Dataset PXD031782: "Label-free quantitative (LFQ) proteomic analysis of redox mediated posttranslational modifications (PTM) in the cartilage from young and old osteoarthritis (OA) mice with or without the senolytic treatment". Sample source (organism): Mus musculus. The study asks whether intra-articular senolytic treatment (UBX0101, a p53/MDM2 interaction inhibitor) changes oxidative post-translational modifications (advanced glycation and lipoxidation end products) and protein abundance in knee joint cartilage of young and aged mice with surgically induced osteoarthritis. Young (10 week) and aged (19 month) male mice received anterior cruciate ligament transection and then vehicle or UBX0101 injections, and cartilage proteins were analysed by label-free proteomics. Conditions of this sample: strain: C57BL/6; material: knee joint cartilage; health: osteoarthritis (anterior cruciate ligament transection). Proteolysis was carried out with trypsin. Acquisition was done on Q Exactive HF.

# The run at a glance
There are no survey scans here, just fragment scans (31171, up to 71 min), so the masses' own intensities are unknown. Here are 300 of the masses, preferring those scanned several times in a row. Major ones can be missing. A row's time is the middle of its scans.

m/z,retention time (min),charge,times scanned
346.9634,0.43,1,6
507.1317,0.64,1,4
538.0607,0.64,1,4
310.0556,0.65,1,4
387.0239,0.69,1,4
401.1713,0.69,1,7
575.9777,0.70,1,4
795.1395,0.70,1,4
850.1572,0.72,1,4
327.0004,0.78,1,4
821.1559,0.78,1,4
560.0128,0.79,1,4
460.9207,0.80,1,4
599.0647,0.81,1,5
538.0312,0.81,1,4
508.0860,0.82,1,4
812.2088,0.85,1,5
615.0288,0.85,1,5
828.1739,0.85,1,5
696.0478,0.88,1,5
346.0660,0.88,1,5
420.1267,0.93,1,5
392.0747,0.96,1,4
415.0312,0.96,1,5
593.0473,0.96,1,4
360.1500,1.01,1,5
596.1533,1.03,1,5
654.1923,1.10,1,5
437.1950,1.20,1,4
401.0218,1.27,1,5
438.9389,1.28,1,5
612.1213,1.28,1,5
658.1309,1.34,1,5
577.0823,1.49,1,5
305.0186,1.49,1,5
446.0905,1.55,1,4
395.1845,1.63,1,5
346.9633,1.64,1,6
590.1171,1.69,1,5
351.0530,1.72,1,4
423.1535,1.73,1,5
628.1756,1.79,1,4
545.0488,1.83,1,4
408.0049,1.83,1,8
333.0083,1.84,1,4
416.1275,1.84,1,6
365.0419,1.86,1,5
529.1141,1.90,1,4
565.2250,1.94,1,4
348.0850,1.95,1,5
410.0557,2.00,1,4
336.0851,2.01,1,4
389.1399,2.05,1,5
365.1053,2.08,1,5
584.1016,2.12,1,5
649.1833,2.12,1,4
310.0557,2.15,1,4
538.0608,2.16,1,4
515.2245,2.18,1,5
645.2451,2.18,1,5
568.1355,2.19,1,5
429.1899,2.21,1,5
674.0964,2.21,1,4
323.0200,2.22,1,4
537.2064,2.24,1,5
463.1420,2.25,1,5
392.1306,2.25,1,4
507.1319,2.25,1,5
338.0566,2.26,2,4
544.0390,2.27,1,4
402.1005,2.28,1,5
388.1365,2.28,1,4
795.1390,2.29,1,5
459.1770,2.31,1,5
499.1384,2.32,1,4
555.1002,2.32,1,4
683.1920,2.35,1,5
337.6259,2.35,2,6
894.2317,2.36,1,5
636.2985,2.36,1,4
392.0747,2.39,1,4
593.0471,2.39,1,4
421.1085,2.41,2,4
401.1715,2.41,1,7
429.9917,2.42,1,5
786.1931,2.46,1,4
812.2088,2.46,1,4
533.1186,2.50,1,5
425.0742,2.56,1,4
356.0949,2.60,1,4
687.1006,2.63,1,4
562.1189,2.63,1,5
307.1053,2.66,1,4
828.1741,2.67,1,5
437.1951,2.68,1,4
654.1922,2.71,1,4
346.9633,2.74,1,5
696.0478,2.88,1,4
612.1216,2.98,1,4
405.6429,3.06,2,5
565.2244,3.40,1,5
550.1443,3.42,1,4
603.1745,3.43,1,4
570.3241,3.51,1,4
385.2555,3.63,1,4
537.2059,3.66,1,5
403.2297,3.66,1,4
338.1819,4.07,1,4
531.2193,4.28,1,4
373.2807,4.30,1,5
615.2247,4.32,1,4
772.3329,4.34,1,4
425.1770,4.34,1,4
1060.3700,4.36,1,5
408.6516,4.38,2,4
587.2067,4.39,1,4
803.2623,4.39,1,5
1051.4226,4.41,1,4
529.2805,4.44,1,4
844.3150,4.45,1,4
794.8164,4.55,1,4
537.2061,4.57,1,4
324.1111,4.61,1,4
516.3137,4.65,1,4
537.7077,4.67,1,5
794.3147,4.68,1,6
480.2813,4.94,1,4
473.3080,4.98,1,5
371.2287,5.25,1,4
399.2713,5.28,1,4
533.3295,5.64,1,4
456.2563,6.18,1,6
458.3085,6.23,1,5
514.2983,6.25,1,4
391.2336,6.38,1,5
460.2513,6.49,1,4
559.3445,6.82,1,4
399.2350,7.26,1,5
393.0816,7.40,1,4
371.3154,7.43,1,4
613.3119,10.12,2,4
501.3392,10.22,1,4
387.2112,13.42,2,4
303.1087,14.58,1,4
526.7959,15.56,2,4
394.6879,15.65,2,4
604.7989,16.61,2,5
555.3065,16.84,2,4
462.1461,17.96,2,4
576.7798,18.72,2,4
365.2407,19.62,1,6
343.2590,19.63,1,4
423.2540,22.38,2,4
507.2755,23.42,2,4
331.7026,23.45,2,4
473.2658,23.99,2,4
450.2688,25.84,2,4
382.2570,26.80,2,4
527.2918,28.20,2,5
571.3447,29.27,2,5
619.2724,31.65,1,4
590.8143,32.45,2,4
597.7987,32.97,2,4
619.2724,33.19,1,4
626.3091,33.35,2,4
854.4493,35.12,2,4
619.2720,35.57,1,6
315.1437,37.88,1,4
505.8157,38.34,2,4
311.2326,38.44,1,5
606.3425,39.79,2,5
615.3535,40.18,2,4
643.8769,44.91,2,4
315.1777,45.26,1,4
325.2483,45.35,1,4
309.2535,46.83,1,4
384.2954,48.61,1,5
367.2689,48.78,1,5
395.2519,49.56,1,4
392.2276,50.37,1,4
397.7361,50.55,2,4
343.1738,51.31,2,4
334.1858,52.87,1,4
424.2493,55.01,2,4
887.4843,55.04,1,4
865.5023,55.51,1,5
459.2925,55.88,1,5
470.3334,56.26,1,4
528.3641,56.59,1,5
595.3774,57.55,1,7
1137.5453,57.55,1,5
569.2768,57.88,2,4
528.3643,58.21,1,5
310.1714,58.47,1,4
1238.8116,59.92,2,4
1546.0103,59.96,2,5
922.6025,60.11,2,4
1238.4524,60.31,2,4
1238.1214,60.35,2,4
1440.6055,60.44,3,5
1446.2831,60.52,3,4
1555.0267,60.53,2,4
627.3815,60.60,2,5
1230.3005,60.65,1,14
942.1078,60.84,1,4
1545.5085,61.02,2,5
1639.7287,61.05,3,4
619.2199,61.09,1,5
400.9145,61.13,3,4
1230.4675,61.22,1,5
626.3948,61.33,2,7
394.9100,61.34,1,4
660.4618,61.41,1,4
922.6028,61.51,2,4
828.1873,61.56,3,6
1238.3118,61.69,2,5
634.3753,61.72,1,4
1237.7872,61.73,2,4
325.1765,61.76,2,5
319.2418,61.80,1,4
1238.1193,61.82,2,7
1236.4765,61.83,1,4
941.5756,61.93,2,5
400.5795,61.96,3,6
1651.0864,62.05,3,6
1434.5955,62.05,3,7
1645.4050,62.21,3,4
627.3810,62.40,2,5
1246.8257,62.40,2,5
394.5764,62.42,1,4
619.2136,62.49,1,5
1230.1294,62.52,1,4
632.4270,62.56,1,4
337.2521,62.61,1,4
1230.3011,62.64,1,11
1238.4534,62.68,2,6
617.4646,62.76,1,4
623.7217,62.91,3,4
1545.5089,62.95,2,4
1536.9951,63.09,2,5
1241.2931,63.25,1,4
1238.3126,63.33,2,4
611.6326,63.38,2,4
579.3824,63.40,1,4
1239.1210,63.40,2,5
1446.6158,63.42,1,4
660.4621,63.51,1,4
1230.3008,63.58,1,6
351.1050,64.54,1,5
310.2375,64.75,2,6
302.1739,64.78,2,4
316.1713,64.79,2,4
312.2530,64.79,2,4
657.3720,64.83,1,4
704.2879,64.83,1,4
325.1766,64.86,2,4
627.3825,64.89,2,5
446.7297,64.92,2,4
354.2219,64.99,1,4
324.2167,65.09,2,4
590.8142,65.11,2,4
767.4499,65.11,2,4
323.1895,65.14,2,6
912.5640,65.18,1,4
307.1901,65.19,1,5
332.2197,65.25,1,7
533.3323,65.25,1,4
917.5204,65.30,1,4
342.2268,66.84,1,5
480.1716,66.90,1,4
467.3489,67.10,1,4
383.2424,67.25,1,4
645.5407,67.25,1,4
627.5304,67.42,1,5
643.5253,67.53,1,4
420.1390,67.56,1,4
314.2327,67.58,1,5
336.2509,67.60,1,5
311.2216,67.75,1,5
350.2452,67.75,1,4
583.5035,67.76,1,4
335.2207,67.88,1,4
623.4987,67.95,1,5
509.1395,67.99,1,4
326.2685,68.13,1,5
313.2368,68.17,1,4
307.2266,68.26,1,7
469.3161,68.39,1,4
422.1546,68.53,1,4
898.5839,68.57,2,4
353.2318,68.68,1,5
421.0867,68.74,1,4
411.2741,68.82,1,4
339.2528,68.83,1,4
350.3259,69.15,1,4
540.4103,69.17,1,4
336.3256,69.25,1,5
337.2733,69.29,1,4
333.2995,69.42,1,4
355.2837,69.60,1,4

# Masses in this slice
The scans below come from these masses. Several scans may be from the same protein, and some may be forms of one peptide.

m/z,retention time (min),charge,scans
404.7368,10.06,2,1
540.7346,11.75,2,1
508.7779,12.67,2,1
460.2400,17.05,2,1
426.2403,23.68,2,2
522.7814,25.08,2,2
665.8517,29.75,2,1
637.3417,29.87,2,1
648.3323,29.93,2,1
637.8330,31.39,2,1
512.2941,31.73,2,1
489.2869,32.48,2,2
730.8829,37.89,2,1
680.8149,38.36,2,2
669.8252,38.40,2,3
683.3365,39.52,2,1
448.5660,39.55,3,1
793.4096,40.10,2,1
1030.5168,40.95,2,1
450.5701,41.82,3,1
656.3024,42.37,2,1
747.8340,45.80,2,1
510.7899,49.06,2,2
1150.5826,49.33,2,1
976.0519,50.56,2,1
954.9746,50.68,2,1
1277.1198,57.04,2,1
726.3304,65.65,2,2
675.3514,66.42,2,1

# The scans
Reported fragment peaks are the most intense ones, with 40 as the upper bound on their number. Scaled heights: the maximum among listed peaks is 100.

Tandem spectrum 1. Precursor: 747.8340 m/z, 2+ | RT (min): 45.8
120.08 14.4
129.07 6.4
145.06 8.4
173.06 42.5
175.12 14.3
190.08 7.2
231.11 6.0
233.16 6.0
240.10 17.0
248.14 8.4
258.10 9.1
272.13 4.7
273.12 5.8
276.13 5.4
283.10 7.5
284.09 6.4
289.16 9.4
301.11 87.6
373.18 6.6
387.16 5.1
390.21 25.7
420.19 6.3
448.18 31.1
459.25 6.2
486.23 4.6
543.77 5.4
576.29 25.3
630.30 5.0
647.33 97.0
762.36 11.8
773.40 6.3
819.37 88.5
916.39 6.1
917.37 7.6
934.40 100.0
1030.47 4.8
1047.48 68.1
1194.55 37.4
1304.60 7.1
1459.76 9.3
Ion assignments: 934.40 is y8, 647.33 is y5, 819.37 is y7, 301.11 is b2, 1047.48 is y9, 173.06 is b1, 1194.55 is y10, 448.18 is b3, 390.21 is y3, 576.29 is y4, 120.08 is immonium F, 175.12 is y1, 762.36 is y6, 289.16 is y2, 145.06 is a1, 248.14 is internal QF-CO, 917.37 is y8-NH3, 283.10 is b2-H2O, 1304.60 is y11-H2O, 373.18 is y3-NH3, 284.09 is b2-NH3, 420.19 is a3, 916.39 is y8-H2O, 273.12 is a2, 276.13 is internal QF, 630.30 is y5-NH3, 1030.47 is y9-NH3, 272.13 is y2-NH3
First choice: (carb)-EQFLDGDAWTNR
Assignment confidence: 0.90
Protein: Calreticulin (Calr, P14211)

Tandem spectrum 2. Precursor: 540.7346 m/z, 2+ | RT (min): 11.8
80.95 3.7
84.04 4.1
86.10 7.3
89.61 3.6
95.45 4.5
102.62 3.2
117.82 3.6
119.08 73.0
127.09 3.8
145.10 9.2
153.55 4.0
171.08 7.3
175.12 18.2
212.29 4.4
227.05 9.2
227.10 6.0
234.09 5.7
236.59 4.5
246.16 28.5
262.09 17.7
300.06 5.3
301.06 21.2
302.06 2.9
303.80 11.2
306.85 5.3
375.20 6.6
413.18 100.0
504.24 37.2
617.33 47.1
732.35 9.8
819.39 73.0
Ion assignments: 819.39 is y7, 617.33 is y5, 504.24 is y4, 246.16 is y2, 175.12 is y1, 262.09 is b2, 732.35 is y6, 86.10 is immonium L/I, 375.20 is y3, 234.09 is a2, 84.04 is immonium E-H2O
First choice: TC(cam)SDIEEAR
Assignment confidence: 0.99
Protein: Matrilin-3 (Matn3, O35701)

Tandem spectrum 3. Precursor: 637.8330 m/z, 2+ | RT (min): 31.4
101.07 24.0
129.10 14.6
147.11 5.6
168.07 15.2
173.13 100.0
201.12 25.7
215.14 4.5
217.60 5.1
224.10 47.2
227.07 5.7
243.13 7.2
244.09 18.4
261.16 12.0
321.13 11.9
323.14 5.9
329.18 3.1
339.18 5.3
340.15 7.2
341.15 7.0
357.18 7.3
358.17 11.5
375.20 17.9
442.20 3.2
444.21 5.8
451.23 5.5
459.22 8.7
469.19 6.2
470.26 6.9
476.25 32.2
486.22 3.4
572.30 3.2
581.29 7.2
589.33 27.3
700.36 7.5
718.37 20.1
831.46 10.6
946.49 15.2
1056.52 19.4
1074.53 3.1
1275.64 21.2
Ion assignments: 173.13 is a2, 476.25 is y4, 589.33 is y5, 201.12 is b2, 101.07 is immonium Q, 718.37 is y6, 1056.52 is y9-H2O, 244.09 is internal QD, 375.20 is y3, 946.49 is y8, 129.10 is y1-H2O, 261.16 is y2, 831.46 is y7, 459.22 is y4-NH3, 700.36 is y6-H2O, 357.18 is internal LQD, 243.13 is internal LQ(deam), 444.21 is b4, 147.11 is y1, 215.14 is internal LT, 486.22 is internal QDLQ(deam), 572.30 is y5-NH3, 329.18 is b3
First choice: SLQDLQ(deam)LTNNK
Assignment confidence: 0.99
Protein: Lumican (Lum, P51885)

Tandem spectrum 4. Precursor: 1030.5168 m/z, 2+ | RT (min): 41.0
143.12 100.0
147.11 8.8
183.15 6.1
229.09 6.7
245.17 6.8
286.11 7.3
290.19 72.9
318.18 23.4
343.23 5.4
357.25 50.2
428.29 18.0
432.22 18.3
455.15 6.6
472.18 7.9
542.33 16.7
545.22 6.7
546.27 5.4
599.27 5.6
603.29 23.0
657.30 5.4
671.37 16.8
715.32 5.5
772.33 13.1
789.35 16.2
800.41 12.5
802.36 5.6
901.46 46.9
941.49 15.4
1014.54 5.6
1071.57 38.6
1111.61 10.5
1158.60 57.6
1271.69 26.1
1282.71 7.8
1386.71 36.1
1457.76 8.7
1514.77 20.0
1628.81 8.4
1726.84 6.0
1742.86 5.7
Ion assignments: 143.12 is a1, 290.19 is a2, 1158.60 is y11, 357.25 is y3, 901.46 is y8, 1071.57 is y10, 1386.71 is y13, 1271.69 is y12, 318.18 is b2, 603.29 is b5, 1514.77 is y15, 432.22 is b3, 428.29 is y4, 671.37 is y6, 542.33 is y5, 789.35 is b7, 772.33 is b7-NH3, 800.41 is y7, 147.11 is y1, 1457.76 is y14, 1628.81 is y16, 286.11 is internal NNG, 229.09 is internal NN, 1742.86 is y17, 1014.54 is y9, 657.30 is b6-NH3
First choice: (cam)-IFNNGADLSGITEENAPLK
Assignment confidence: 0.55
Protein: Alpha-1-antitrypsin 1-2 (Serpina1b, P22599) (or a close relative), if the peptide is right

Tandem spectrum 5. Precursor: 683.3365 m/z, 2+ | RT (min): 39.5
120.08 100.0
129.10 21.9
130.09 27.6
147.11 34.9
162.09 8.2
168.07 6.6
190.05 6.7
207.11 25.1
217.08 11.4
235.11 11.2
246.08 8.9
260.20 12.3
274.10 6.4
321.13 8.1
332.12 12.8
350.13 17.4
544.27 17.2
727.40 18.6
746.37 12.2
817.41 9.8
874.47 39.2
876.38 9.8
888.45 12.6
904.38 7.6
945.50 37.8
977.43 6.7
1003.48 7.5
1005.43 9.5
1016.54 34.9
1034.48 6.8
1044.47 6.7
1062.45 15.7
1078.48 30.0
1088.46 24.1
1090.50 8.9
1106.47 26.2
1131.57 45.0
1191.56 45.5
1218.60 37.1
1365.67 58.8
Ion assignments: no ion series assigned
First choice: none found

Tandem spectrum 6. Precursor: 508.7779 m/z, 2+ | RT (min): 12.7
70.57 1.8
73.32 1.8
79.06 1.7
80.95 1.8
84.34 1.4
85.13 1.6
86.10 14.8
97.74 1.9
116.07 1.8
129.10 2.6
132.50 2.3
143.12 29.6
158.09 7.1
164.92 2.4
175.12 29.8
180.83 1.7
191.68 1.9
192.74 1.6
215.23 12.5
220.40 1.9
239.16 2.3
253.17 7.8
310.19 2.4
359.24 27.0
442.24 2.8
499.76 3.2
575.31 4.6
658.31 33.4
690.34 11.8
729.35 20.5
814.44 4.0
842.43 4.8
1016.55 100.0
Ion assignments: 1016.55 is precursor, 658.31 is b5, 175.12 is y1, 143.12 is a1, 359.24 is y3, 729.35 is b6, 86.10 is immonium L/I, 690.34 is y6, 158.09 is y1-NH3, 842.43 is b7, 575.31 is y5, 814.44 is a7, 442.24 is b3, 310.19 is b2-NH3
First choice: (cam)-IRDTDALR
Assignment confidence: 0.65
Protein: Chondroadherin (Chad, O55226), if the peptide is right

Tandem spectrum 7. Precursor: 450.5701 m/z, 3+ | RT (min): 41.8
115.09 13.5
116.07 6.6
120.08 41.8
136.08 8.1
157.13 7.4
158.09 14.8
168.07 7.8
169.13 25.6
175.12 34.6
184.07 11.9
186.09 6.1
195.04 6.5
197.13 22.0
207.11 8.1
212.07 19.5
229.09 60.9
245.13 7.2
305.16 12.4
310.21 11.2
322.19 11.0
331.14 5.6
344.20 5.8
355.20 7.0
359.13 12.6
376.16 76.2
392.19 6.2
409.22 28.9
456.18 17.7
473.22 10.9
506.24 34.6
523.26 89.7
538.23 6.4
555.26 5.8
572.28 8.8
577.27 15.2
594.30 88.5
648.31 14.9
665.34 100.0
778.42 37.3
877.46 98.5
Ion assignments: 665.34 is y6, 523.26 is y4, 594.30 is y5, 376.16 is b3, 229.09 is b2, 120.08 is immonium F, 778.42 is y7, 506.24 is y4-NH3, 175.12 is y1, 409.22 is y3, 169.13 is internal PV-CO, 197.13 is internal PV, 212.07 is b2-NH3, 456.18 is b4-NH3, 577.27 is y5-NH3, 648.31 is y6-NH3, 158.09 is y1-NH3, 359.13 is b3-NH3, 305.16 is y2-NH3, 310.21 is internal PVL, 322.19 is y2, 473.22 is b4, 572.28 is b5, 245.13 is internal FP, 392.19 is y3-NH3, 186.09 is internal AN, 344.20 is internal FPV, 555.26 is b5-NH3
First choice: NNFPVLAANSFR
Assignment confidence: 0.99
Protein: Chondroadherin (Chad, O55226)

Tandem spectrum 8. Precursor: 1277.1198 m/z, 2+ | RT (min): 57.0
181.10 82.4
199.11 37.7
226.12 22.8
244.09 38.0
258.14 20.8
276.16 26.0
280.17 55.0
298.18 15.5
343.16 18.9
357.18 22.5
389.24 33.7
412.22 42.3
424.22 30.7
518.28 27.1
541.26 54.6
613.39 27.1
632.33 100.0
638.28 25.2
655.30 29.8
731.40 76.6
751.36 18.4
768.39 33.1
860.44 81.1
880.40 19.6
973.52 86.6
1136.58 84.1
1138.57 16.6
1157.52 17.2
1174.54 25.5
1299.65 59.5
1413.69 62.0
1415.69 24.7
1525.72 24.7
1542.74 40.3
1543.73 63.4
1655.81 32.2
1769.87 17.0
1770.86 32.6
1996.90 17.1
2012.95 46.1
Ion assignments: 632.33 is y5, 973.52 is y8, 1136.58 is y9, 181.10 is internal PT-H2O, 860.44 is y7, 731.40 is y6, 1543.73 is y12 iso1, 1413.69 is y11, 1299.65 is y10, 280.17 is internal PTV-H2O, 541.26 is internal PTVNE, 2012.95 is y16, 412.22 is internal PTVN, 1542.74 is y12, 244.09 is internal NE, 199.11 is internal PT, 389.24 is y3, 1770.86 is y14 iso1, 1655.81 is y13, 424.22 is b4-H2O, 655.30 is internal PTVNEN, 518.28 is y4, 276.16 is y2, 1525.72 is y12-NH3, 226.12 is b2-H2O, 357.18 is internal ENL, 258.14 is y2-H2O, 880.40 is b8-H2O, 343.16 is internal VNE, 1769.87 is y14, 298.18 is internal PTV
First choice: (carb)-SIPTVNENLENYYLEVNELEK
Assignment confidence: 0.55
Protein: Lumican (Lum, P51885), if the peptide is right

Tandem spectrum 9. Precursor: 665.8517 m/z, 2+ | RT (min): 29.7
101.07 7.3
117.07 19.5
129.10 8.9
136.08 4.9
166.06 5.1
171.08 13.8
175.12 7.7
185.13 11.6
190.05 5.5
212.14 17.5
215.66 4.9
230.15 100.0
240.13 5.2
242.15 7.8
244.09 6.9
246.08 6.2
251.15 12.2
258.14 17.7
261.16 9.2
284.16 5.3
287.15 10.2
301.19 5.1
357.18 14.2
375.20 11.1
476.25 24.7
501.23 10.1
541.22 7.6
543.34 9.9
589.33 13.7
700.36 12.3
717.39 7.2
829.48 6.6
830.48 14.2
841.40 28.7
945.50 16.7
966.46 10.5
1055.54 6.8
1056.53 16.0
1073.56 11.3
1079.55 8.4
Relative to scan 3, this peptide measures about 56.04 Da heavier. Shared peaks include that scan's y2, y3, y4 and y5.
Ion assignments: 230.15 is a2, 476.25 is y4, 117.07 is a1, 258.14 is b2, 945.50 is y8, 1056.53 is y9-NH3, 830.48 is y7, 357.18 is internal LQD, 589.33 is y5, 700.36 is y6-NH3, 1073.56 is y9, 375.20 is y3, 501.23 is b4, 261.16 is y2, 129.10 is y1-H2O, 242.15 is internal LQ, 101.07 is immonium Q, 717.39 is y6, 244.09 is internal QD, 1055.54 is y9-H2O, 240.13 is b2-H2O
First choice: (cam)-SLQDLQLTNNK
Assignment confidence: 0.60
Protein: Lumican (Lum, P51885), if the peptide is right

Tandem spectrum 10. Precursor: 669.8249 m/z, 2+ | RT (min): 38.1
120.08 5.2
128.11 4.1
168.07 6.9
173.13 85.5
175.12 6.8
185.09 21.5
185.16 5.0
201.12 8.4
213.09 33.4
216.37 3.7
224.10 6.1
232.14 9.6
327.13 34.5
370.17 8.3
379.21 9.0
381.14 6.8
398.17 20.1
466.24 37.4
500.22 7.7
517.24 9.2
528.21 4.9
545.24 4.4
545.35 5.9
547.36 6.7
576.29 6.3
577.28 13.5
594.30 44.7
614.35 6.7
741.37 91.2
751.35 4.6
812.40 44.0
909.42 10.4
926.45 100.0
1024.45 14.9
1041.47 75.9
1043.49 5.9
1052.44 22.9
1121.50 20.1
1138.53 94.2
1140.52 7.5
Ion assignments: 926.45 is y8, 1138.53 is y10, 741.37 is y6, 173.13 is a2, 1041.47 is y9, 594.30 is y5, 812.40 is y7, 466.24 is y4, 327.13 is internal PDN, 213.09 is internal PD, 185.09 is internal PD-CO, 1121.50 is y10-NH3, 398.17 is internal PDNA, 1024.45 is y9-NH3, 577.28 is y5-NH3, 909.42 is y8-NH3, 232.14 is y2, 379.21 is y3, 201.12 is b2, 175.12 is y1, 576.29 is y5-H2O, 120.08 is immonium F
First choice: SIPDNAFQSFGR
Assignment confidence: 0.99
Protein: Chondroadherin (Chad, O55226)

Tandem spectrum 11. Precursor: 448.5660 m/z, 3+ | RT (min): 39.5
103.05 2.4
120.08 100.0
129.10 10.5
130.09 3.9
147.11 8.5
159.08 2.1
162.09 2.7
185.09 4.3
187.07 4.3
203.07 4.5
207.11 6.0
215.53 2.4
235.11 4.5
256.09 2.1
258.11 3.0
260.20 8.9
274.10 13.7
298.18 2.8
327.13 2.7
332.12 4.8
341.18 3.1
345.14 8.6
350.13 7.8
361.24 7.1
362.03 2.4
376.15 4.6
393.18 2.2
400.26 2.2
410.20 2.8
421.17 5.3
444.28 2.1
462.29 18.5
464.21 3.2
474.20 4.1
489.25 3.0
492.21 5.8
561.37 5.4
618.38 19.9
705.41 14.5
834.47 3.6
Ion assignments: 120.08 is immonium F, 618.38 is y6, 462.29 is y4, 705.41 is y7, 274.10 is internal SDA, 129.10 is y1-H2O, 260.20 is y2, 345.14 is internal SDAA, 147.11 is y1, 350.13 is b3, 361.24 is y3, 207.11 is a2, 492.21 is b5, 421.17 is b4, 332.12 is b3-H2O, 203.07 is internal SD, 235.11 is b2, 187.07 is internal DA, 474.20 is b5-H2O, 130.09 is y1-NH3, 834.47 is y8-H2O, 464.21 is a5, 258.11 is internal DAA, 393.18 is a4, 159.08 is internal DA-CO, 256.09 is internal SDA-H2O, 444.28 is y4-H2O
First choice: FSDAAFSGVTTLK
Assignment confidence: 0.99
Protein: Chondroadherin (Chad, O55226)

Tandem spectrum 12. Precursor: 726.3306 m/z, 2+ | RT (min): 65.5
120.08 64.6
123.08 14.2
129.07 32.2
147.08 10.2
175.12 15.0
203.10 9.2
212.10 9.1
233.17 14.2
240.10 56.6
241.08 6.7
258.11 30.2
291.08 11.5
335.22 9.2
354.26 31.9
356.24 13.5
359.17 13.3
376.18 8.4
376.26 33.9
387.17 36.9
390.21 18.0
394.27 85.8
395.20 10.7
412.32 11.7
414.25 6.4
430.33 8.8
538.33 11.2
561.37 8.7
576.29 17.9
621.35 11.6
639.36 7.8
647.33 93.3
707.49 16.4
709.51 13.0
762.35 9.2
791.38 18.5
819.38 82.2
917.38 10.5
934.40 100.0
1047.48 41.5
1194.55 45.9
Against scan 1, the neutral mass is about 43.01 Da lighter. The peaks in common include that scan's y3, y4, y5, y6, y7, y8, y9 and y10. Shifted by that mass: scan 1's b2 to 258.11.
Ion assignments: 934.40 is y8, 647.33 is y5, 819.38 is y7, 120.08 is immonium F, 240.10 is b2-H2O, 1194.55 is y10, 1047.48 is y9, 387.17 is b3-H2O, 258.11 is b2, 390.21 is y3, 576.29 is y4, 175.12 is y1, 359.17 is internal AWT, 917.38 is y8-NH3, 762.35 is y6, 376.18 is internal FLD, 241.08 is b2-NH3
First choice: EQFLDGDAWTNR
Assignment confidence: 0.99
Protein: Calreticulin (Calr, P14211)

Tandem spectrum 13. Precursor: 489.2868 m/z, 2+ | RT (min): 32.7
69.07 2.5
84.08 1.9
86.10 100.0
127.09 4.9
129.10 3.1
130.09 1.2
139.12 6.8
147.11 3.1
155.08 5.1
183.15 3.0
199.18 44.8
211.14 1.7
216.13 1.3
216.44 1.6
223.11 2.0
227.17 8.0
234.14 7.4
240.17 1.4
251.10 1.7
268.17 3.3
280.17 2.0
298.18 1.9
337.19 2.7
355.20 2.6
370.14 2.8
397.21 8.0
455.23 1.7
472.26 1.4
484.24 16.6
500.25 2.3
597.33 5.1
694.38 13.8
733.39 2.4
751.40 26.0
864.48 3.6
Ion assignments: 86.10 is immonium L/I, 199.18 is a2, 751.40 is y7, 484.24 is y4, 694.38 is y6, 397.21 is y3, 227.17 is b2, 234.14 is y2, 597.33 is y5, 155.08 is internal GP, 127.09 is internal GP-CO, 864.48 is y8, 268.17 is internal LGP, 129.10 is y1-H2O, 147.11 is y1, 183.15 is internal PL-CO, 355.20 is internal GPLS, 733.39 is y7-H2O, 280.17 is internal PLS-H2O, 223.11 is internal SY-CO, 298.18 is internal PLS, 84.08 is immonium K-NH3, 211.14 is internal PL, 251.10 is internal SY, 216.13 is y2-H2O, 130.09 is y1-NH3
First choice: ILGPLSYSK
Assignment confidence: 0.99
Protein: Lumican (Lum, P51885)

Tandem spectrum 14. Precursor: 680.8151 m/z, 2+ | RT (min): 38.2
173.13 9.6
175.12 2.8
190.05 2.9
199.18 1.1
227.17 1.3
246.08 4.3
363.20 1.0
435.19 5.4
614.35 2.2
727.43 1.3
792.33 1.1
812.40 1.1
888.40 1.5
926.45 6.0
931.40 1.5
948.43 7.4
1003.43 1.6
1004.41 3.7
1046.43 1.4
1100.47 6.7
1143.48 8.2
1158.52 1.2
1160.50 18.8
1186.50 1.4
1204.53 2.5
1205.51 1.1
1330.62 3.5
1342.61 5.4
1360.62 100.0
Ion assignments: 1360.62 is precursor, 1160.50 is y10, 173.13 is a2, 1143.48 is y10-NH3, 926.45 is y8, 435.19 is b4, 175.12 is y1, 1046.43 is y9-NH3, 1186.50 is b11, 1158.52 is a11, 812.40 is y7
First choice: SIPDNAFQSFGR with a sodium ion in place of a proton (+21.982 Da) (unlocalised)
Assignment confidence: 0.40
Protein: Chondroadherin (Chad, O55226), if the peptide is right

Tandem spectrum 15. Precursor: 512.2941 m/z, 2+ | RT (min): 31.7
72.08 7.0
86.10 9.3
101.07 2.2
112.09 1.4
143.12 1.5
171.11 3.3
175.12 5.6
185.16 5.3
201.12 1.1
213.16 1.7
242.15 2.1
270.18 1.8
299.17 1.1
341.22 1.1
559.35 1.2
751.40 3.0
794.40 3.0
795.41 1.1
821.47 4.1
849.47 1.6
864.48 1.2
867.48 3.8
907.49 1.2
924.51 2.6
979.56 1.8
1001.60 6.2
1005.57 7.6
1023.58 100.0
Ion assignments: 1023.58 is precursor, 86.10 is immonium L/I, 72.08 is immonium V, 175.12 is y1, 185.16 is a2, 821.47 is a8, 794.40 is y7-NH3, 924.51 is y8, 213.16 is b2, 849.47 is b8, 112.09 is immonium R-NH3, 907.49 is y8-NH3, 559.35 is y5
First choice: VLTEIIASR with a sodium ion in place of a proton (+21.982 Da) (unlocalised)
Assignment confidence: 0.70
Protein: Annexin A5 (Anxa5, P48036), if the peptide is right

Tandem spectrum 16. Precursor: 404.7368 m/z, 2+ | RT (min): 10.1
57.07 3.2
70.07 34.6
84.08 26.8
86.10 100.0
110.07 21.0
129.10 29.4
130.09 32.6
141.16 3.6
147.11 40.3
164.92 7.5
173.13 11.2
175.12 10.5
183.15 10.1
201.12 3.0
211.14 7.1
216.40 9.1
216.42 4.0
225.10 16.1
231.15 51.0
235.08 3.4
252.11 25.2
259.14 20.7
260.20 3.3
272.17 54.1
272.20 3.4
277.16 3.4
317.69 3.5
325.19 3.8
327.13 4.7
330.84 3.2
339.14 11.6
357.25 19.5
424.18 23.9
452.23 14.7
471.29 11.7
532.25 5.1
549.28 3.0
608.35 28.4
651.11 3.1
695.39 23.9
Ion assignments: 86.10 is immonium L/I, 147.11 is y1, 70.07 is immonium P, 130.09 is y1-NH3, 129.10 is y1-H2O, 608.35 is y5, 84.08 is immonium K-NH3, 252.11 is internal HN, 695.39 is y6, 110.07 is immonium H, 357.25 is y3, 225.10 is internal SH, 452.23 is b4, 471.29 is y4, 339.14 is internal SHN, 173.13 is a2, 183.15 is internal PL-CO, 211.14 is internal PL, 532.25 is b5-NH3, 325.19 is internal NPL, 260.20 is y2, 201.12 is b2, 549.28 is b5
First choice: LSHNPLK
Assignment confidence: 0.99
Protein: Chondroadherin (Chad, O55226)

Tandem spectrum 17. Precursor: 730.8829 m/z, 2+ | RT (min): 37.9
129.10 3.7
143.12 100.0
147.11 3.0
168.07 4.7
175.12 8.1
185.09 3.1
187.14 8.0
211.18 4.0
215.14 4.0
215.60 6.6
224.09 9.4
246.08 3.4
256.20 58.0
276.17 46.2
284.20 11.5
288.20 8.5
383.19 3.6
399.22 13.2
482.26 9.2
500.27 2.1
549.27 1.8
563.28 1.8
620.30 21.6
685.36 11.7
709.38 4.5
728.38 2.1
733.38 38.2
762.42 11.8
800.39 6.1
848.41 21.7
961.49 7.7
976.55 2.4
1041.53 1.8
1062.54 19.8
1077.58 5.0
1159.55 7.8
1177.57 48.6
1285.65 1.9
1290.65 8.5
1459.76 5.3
Ion assignments: 143.12 is a1, 256.20 is a2, 1177.57 is y11, 276.17 is y2, 733.38 is y7, 848.41 is y8, 620.30 is y6, 1062.54 is y10, 399.22 is b3, 284.20 is b2, 482.26 is b4-H2O, 1290.65 is y12, 175.12 is y1, 187.14 is internal TL-CO, 1159.55 is y11-H2O, 961.49 is y9, 215.14 is internal TL, 728.38 is b6, 500.27 is b4, 563.28 is y5
First choice: (cam)-IIDTLDIGATDTR
Assignment confidence: 0.85
Protein: Matrilin-3 (Matn3, O35701)

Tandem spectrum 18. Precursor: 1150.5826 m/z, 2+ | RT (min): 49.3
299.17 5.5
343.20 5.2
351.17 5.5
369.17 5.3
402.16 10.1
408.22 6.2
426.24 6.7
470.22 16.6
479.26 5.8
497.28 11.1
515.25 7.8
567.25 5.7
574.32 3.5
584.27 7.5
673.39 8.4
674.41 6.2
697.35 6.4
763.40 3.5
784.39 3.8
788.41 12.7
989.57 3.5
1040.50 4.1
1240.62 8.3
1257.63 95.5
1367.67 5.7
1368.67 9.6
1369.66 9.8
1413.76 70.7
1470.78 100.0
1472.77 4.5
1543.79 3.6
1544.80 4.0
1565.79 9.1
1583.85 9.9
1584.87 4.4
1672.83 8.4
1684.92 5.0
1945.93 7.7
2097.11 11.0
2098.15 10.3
Ion assignments: 1257.63 is y12, 470.22 is internal PGSLD, 788.41 is y7, 402.16 is internal SENA, 1369.66 is y13-NH3 iso1, 1368.67 is y13-NH3, 1672.83 is y16, 673.39 is y6, 1240.62 is y12-NH3, 515.25 is b5, 426.24 is internal SLQP, 697.35 is b7-H2O, 1367.67 is y13-H2O, 299.17 is internal NAL, 784.39 is b8-H2O, 574.32 is y5
First choice: LSENALSSLQPGSLDDVENLAK
Assignment confidence: 0.90
Protein: Chondroadherin (Chad, O55226)

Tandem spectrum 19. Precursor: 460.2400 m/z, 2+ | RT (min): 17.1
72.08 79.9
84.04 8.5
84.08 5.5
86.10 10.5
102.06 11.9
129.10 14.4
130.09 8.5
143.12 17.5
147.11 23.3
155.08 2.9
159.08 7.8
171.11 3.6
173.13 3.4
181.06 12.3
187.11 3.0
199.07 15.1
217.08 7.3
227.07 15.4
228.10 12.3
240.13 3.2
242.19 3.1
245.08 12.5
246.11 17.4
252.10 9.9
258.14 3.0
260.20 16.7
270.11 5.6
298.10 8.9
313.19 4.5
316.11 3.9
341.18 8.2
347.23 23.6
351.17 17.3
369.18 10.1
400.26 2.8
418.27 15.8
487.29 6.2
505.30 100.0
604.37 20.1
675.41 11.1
Ion assignments: 505.30 is y5, 72.08 is immonium V, 347.23 is y3, 147.11 is y1, 604.37 is y6, 143.12 is internal AV-CO, 246.11 is internal SAS, 260.20 is y2, 418.27 is y4, 227.07 is b2-H2O, 129.10 is y1-H2O, 245.08 is b2, 228.10 is internal SAS-H2O, 102.06 is a1, 675.41 is y7, 86.10 is immonium L/I, 298.10 is b3-H2O, 130.09 is y1-NH3, 84.04 is immonium E-H2O, 159.08 is internal SA, 217.08 is a2, 487.29 is y5-H2O, 84.08 is immonium K-NH3, 316.11 is b3, 171.11 is internal AV, 240.13 is internal AVS-H2O, 242.19 is y2-H2O, 187.11 is internal VS, 258.14 is internal AVS, 400.26 is y4-H2O
First choice: EDAVSASLK
Assignment confidence: 0.99
Protein: Lumican (Lum, P51885)

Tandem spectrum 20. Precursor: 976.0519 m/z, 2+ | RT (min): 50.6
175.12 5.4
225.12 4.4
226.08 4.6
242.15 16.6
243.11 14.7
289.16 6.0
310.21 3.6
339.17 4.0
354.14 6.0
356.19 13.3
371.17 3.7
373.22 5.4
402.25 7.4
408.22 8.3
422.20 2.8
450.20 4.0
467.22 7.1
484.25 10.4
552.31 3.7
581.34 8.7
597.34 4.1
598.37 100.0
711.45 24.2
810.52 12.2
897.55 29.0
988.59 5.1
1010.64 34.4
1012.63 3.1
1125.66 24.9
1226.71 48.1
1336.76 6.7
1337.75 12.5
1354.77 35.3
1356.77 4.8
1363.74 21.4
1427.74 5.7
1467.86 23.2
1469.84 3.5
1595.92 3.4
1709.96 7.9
Ion assignments: 598.37 is y5, 1226.71 is y11, 1354.77 is y12, 1010.64 is y9, 897.55 is y8, 1125.66 is y10, 711.45 is y6, 1467.86 is y13, 242.15 is b2, 243.11 is internal QN, 356.19 is b3, 1337.75 is y12-NH3, 810.52 is y7, 484.25 is b4, 581.34 is y5-NH3, 1709.96 is y15, 402.25 is y3, 467.22 is b4-NH3, 1336.76 is y12-H2O, 289.16 is y2, 175.12 is y1, 225.12 is b2-NH3, 597.34 is b5, 339.17 is b3-NH3, 371.17 is internal QNQ, 310.21 is internal VIP, 1595.92 is y14
First choice: LQNQLQTDLSVIPVINR
Assignment confidence: 0.99
Protein: Aminopeptidase N (Anpep, P97449)

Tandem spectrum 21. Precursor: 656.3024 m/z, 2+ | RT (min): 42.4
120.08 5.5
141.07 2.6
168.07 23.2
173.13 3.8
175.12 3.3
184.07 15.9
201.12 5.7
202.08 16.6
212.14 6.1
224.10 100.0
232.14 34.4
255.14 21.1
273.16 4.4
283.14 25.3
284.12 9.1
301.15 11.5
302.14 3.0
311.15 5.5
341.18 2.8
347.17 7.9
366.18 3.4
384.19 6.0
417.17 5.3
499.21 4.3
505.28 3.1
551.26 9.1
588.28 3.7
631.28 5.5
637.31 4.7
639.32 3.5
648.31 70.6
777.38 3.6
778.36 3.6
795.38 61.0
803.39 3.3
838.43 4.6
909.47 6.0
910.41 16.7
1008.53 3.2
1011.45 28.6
Ion assignments: 648.31 is y6, 795.38 is y7, 232.14 is y2, 1011.45 is y9, 283.14 is b3-H2O, 910.41 is y8, 202.08 is b2, 184.07 is b2-H2O, 301.15 is b3, 551.26 is y5, 347.17 is y3, 384.19 is b4-H2O, 201.12 is internal TV, 120.08 is immonium F, 631.28 is y6-NH3, 273.16 is a3, 499.21 is b5-H2O, 173.13 is internal TV-CO, 777.38 is y7-H2O, 175.12 is y1
First choice: (carb)-GTVTDFPGFDGR
Assignment confidence: 0.85
Protein: Annexin A5 (Anxa5, P48036)

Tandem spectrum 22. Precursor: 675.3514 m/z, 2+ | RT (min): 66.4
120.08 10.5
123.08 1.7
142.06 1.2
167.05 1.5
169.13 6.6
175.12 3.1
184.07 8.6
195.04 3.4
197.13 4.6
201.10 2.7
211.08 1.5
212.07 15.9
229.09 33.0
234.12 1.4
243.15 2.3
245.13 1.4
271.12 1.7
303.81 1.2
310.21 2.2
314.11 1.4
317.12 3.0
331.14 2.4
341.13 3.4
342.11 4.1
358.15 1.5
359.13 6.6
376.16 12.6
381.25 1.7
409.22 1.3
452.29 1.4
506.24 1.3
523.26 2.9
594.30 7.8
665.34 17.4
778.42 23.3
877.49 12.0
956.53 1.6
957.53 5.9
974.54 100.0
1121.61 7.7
Same neutral mass as scan 7, at another charge, but 25 min later. Shared peaks include scan 7's b2, b3, y1, y3, y4, y5, y6 and y7.
Ion assignments: 974.54 is y9, 229.09 is b2, 778.42 is y7, 665.34 is y6, 212.07 is b2-NH3, 376.16 is b3, 877.49 is y8, 120.08 is immonium F, 594.30 is y5, 1121.61 is y10, 169.13 is internal PV-CO, 359.13 is b3-NH3, 197.13 is internal PV, 175.12 is y1, 523.26 is y4, 201.10 is a2, 310.21 is internal PVL, 381.25 is internal PVLA, 956.53 is y9-H2O, 211.08 is b2-H2O, 358.15 is b3-H2O, 245.13 is internal FP, 452.29 is internal PVLAA, 409.22 is y3, 506.24 is y4-NH3
First choice: NNFPVLAANSFR
Assignment confidence: 0.99
Protein: Chondroadherin (Chad, O55226)

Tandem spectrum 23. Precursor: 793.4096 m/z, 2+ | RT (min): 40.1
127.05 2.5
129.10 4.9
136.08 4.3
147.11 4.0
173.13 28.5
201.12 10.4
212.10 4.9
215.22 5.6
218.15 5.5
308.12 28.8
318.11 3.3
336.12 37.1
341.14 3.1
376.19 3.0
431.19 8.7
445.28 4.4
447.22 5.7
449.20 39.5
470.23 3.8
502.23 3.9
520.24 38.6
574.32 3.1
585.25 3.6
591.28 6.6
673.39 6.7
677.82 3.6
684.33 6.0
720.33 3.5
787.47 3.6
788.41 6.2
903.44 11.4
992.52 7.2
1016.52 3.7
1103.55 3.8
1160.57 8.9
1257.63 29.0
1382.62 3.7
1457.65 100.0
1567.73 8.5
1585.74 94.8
Relative to scan 18, the neutral mass is about 714.35 Da lighter. Recurring here: scan 18's y5, y6, y7 and y12.
Ion assignments: 1257.63 is y12, 173.13 is a2, 903.44 is y8, 201.12 is b2, 1160.57 is y11, 673.39 is y6, 788.41 is y7, 684.33 is y13-H2O++, 218.15 is y2, 129.10 is y1-H2O, 445.28 is y4, 147.11 is y1, 1103.55 is y10, 470.23 is internal PGSLD, 1016.52 is y9, 585.25 is internal PGSLDD, 574.32 is y5
First choice: SLQPGSLDDVENLAK
Assignment confidence: 0.99
Protein: Chondroadherin (Chad, O55226)

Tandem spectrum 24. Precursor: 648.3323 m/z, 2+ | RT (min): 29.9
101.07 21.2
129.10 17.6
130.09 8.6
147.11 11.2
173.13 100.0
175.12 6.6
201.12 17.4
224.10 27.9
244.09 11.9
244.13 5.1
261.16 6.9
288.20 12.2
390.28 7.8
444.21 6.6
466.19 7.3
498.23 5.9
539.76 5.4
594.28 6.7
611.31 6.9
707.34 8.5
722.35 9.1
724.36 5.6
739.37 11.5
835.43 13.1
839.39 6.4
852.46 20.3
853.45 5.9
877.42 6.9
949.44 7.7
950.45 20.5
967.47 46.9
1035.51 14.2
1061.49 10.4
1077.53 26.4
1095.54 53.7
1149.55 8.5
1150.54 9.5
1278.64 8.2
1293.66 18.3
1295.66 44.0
Ion assignments: no ion series assigned
First choice: no peptide assigned

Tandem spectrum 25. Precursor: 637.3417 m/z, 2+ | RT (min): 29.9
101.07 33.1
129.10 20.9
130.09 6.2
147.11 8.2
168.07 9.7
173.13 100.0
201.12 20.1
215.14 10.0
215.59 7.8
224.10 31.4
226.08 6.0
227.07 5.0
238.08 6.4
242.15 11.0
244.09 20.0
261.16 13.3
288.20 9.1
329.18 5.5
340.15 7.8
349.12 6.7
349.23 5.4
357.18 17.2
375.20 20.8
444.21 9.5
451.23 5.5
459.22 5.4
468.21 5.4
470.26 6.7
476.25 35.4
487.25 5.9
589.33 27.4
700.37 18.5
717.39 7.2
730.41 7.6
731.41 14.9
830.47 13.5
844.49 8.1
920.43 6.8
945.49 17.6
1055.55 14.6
Relative to scan 3, this peptide measures about 0.98 Da lighter. Shared peaks include scan 3's b2, b3, b4, y1, y2, y3, y4 and y5. Shifted by that mass: that scan's y6 to 717.39, y7 to 830.47, y8 to 945.49.
Ion assignments: 173.13 is a2, 476.25 is y4, 101.07 is immonium Q, 589.33 is y5, 129.10 is y1-H2O, 375.20 is y3, 201.12 is b2, 244.09 is internal QD, 700.37 is y6-NH3, 945.49 is y8, 357.18 is internal LQD, 1055.55 is y9-H2O, 830.47 is y7, 261.16 is y2, 242.15 is internal LQ, 215.14 is internal LT, 444.21 is b4, 147.11 is y1, 717.39 is y6, 130.09 is y1-NH3, 329.18 is b3, 459.22 is y4-NH3
First choice: SLQDLQLTNNK
Assignment confidence: 0.99
Protein: Lumican (Lum, P51885)

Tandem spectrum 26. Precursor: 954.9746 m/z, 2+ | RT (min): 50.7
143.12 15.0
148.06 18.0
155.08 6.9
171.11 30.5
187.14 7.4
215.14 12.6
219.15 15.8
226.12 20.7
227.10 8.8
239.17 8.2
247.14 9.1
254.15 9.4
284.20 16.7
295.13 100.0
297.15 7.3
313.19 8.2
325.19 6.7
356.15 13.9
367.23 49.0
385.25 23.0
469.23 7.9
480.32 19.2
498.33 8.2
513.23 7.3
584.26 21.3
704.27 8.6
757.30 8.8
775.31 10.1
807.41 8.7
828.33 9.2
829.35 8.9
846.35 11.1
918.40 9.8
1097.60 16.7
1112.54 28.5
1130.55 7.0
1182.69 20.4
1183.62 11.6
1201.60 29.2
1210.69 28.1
Ion assignments: 295.13 is y2, 367.23 is b4-H2O, 171.11 is b2, 1201.60 is b12, 1112.54 is b11-H2O, 385.25 is b4, 480.32 is b5-H2O, 148.06 is y1, 284.20 is b3, 219.15 is internal VF-CO, 143.12 is a2, 215.14 is internal LT, 247.14 is internal VF, 498.33 is b5, 187.14 is internal LT-CO, 1130.55 is b11
First choice: AVLTIDETGTEAAAATVFE
Assignment confidence: 0.90
Protein: Alpha-1-antitrypsin 1-2 (Serpina1b, P22599)

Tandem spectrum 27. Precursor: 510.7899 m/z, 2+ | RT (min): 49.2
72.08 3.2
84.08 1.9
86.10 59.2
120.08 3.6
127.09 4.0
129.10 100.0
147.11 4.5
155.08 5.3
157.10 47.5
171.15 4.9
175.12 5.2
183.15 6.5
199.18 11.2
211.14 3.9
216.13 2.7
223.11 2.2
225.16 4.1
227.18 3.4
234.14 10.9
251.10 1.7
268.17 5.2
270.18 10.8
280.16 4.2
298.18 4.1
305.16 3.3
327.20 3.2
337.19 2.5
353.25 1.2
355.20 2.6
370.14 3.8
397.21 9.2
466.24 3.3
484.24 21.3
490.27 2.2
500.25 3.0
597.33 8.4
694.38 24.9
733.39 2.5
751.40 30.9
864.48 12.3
Compared with scan 13, the neutral mass is about 43.01 Da heavier. Recurring here: scan 13's y1, y2, y3, y4, y5, y6, y7 and y8. Shifted by that mass: that scan's b2 to 270.18.
Ion assignments: 129.10 is a1, 86.10 is immonium L/I, 157.10 is b1, 751.40 is y7, 694.38 is y6, 484.24 is y4, 864.48 is y8, 234.14 is y2, 270.18 is b2, 397.21 is y3, 597.33 is y5, 183.15 is internal PL-CO, 155.08 is internal GP, 268.17 is internal LGP, 147.11 is y1, 280.16 is internal PLS-H2O, 298.18 is internal PLS, 127.09 is internal GP-CO, 211.14 is internal PL, 327.20 is b3, 216.13 is y2-H2O, 355.20 is internal GPLS, 733.39 is y7-H2O, 223.11 is internal SY-CO, 84.08 is immonium K-NH3, 251.10 is internal SY
First choice: (carb)-ILGPLSYSK
Assignment confidence: 0.90
Protein: Lumican (Lum, P51885)

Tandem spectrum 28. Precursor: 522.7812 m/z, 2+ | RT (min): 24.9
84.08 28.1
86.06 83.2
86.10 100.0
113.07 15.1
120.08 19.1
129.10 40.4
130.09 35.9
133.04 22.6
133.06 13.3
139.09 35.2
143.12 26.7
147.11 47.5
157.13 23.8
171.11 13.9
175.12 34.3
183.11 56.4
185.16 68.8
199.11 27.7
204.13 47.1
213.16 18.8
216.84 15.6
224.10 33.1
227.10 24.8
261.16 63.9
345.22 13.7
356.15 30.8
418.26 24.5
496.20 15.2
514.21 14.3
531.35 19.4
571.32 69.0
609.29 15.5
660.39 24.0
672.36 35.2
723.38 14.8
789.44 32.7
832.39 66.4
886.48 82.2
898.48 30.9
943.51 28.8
Ion assignments: 86.10 is immonium L/I, 886.48 is y8, 147.11 is y1, 129.10 is y1-H2O, 130.09 is y1-NH3, 789.44 is y7, 356.15 is internal PEE, 84.08 is immonium K-NH3, 418.26 is y4, 660.39 is y6, 531.35 is y5, 609.29 is b5-H2O, 496.20 is b4-H2O, 514.21 is b4
First choice: (cam)-TPEELSAIK
Assignment confidence: 0.75
Protein: Annexin A5 (Anxa5, P48036), if the peptide is right

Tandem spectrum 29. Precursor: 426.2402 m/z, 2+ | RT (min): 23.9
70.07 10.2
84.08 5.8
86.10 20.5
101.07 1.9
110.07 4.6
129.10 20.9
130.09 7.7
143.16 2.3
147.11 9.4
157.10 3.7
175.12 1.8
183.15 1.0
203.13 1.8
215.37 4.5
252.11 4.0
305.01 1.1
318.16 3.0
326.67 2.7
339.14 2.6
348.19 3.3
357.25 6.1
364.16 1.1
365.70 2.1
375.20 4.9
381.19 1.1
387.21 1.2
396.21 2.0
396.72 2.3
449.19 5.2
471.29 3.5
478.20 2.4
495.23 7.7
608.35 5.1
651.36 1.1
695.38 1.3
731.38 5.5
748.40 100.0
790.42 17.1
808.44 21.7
Against scan 16, this peptide measures about 43.01 Da heavier. Recurring here: that scan's y1, y3, y4, y5 and y6. Moved by the same mass: that scan's b4 to 495.23.
Ion assignments: 129.10 is a1, 86.10 is immonium L/I, 70.07 is immonium P, 147.11 is y1, 495.23 is b4, 130.09 is y1-NH3, 357.25 is y3, 84.08 is immonium K-NH3, 608.35 is y5, 110.07 is immonium H, 157.10 is b1, 471.29 is y4, 348.19 is y6++, 339.14 is internal SHN, 478.20 is b4-NH3, 695.38 is y6, 381.19 is b3
First choice: (carb)-LSHNPLK
Assignment confidence: 0.85
Protein: Chondroadherin (Chad, O55226)

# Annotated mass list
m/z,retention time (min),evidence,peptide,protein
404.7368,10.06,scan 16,LSHNPLK,Chad
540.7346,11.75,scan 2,TC(cam)SDIEEAR,Matn3
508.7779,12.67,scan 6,(cam)-IRDTDALR (uncertain),"Chad, if the peptide is right"
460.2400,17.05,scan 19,EDAVSASLK,Lum
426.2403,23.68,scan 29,(carb)-LSHNPLK,Chad
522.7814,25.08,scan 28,(cam)-TPEELSAIK (uncertain),"Anxa5, if the peptide is right"
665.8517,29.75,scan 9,(cam)-SLQDLQLTNNK (uncertain),"Lum, if the peptide is right"
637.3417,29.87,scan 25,SLQDLQLTNNK,Lum
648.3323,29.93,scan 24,not assigned,-
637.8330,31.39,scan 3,SLQDLQ(deam)LTNNK,Lum
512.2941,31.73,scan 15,"VLTEIIASR, carrying a sodium ion in place of a proton (+21.982 Da) at an undetermined site (uncertain)","Anxa5, if the peptide is right"
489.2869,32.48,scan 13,ILGPLSYSK,Lum
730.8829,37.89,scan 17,(cam)-IIDTLDIGATDTR,Matn3
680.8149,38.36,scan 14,SIPDNAFQSFGR with a sodium ion in place of a proton (+21.982 Da) (unlocalised) (only a guess),"Chad, if the peptide is right"
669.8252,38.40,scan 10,SIPDNAFQSFGR,Chad
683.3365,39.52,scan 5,not assigned,-
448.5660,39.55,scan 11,FSDAAFSGVTTLK,Chad
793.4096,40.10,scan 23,SLQPGSLDDVENLAK,Chad
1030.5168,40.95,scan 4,(cam)-IFNNGADLSGITEENAPLK (uncertain),"Serpina1b (or a close relative), if the peptide is right"
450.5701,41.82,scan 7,NNFPVLAANSFR,Chad
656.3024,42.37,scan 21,(carb)-GTVTDFPGFDGR,Anxa5
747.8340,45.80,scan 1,(carb)-EQFLDGDAWTNR,Calr
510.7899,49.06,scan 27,(carb)-ILGPLSYSK,Lum
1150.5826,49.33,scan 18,LSENALSSLQPGSLDDVENLAK,Chad
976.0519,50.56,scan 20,LQNQLQTDLSVIPVINR,Anpep
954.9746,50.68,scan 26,AVLTIDETGTEAAAATVFE,Serpina1b
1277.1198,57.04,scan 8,(carb)-SIPTVNENLENYYLEVNELEK (uncertain),"Lum, if the peptide is right"
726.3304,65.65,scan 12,EQFLDGDAWTNR,Calr
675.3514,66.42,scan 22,NNFPVLAANSFR,Chad

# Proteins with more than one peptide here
- Scans 2 and 17: 2 peptides of Matrilin-3 (Matn3, O35701). These scans cover residues 104-116 and 424-432 of its 481 residues.
- Scans 3, 13, 19, 25 and 27: 3 peptides of Lumican (Lum, P51885). These scans cover residues 138-148, 173-181 and 297-305 of its 338 residues. Scans 8 and 9 may belong here too.
- Scans 7, 10, 11, 16, 18, 22, 23 and 29: 6 peptides of Chondroadherin (Chad, O55226). These scans cover residues 60-71, 177-198, 225-243 and 258-270 of its 358 residues. Scans 6 and 14 may belong here too.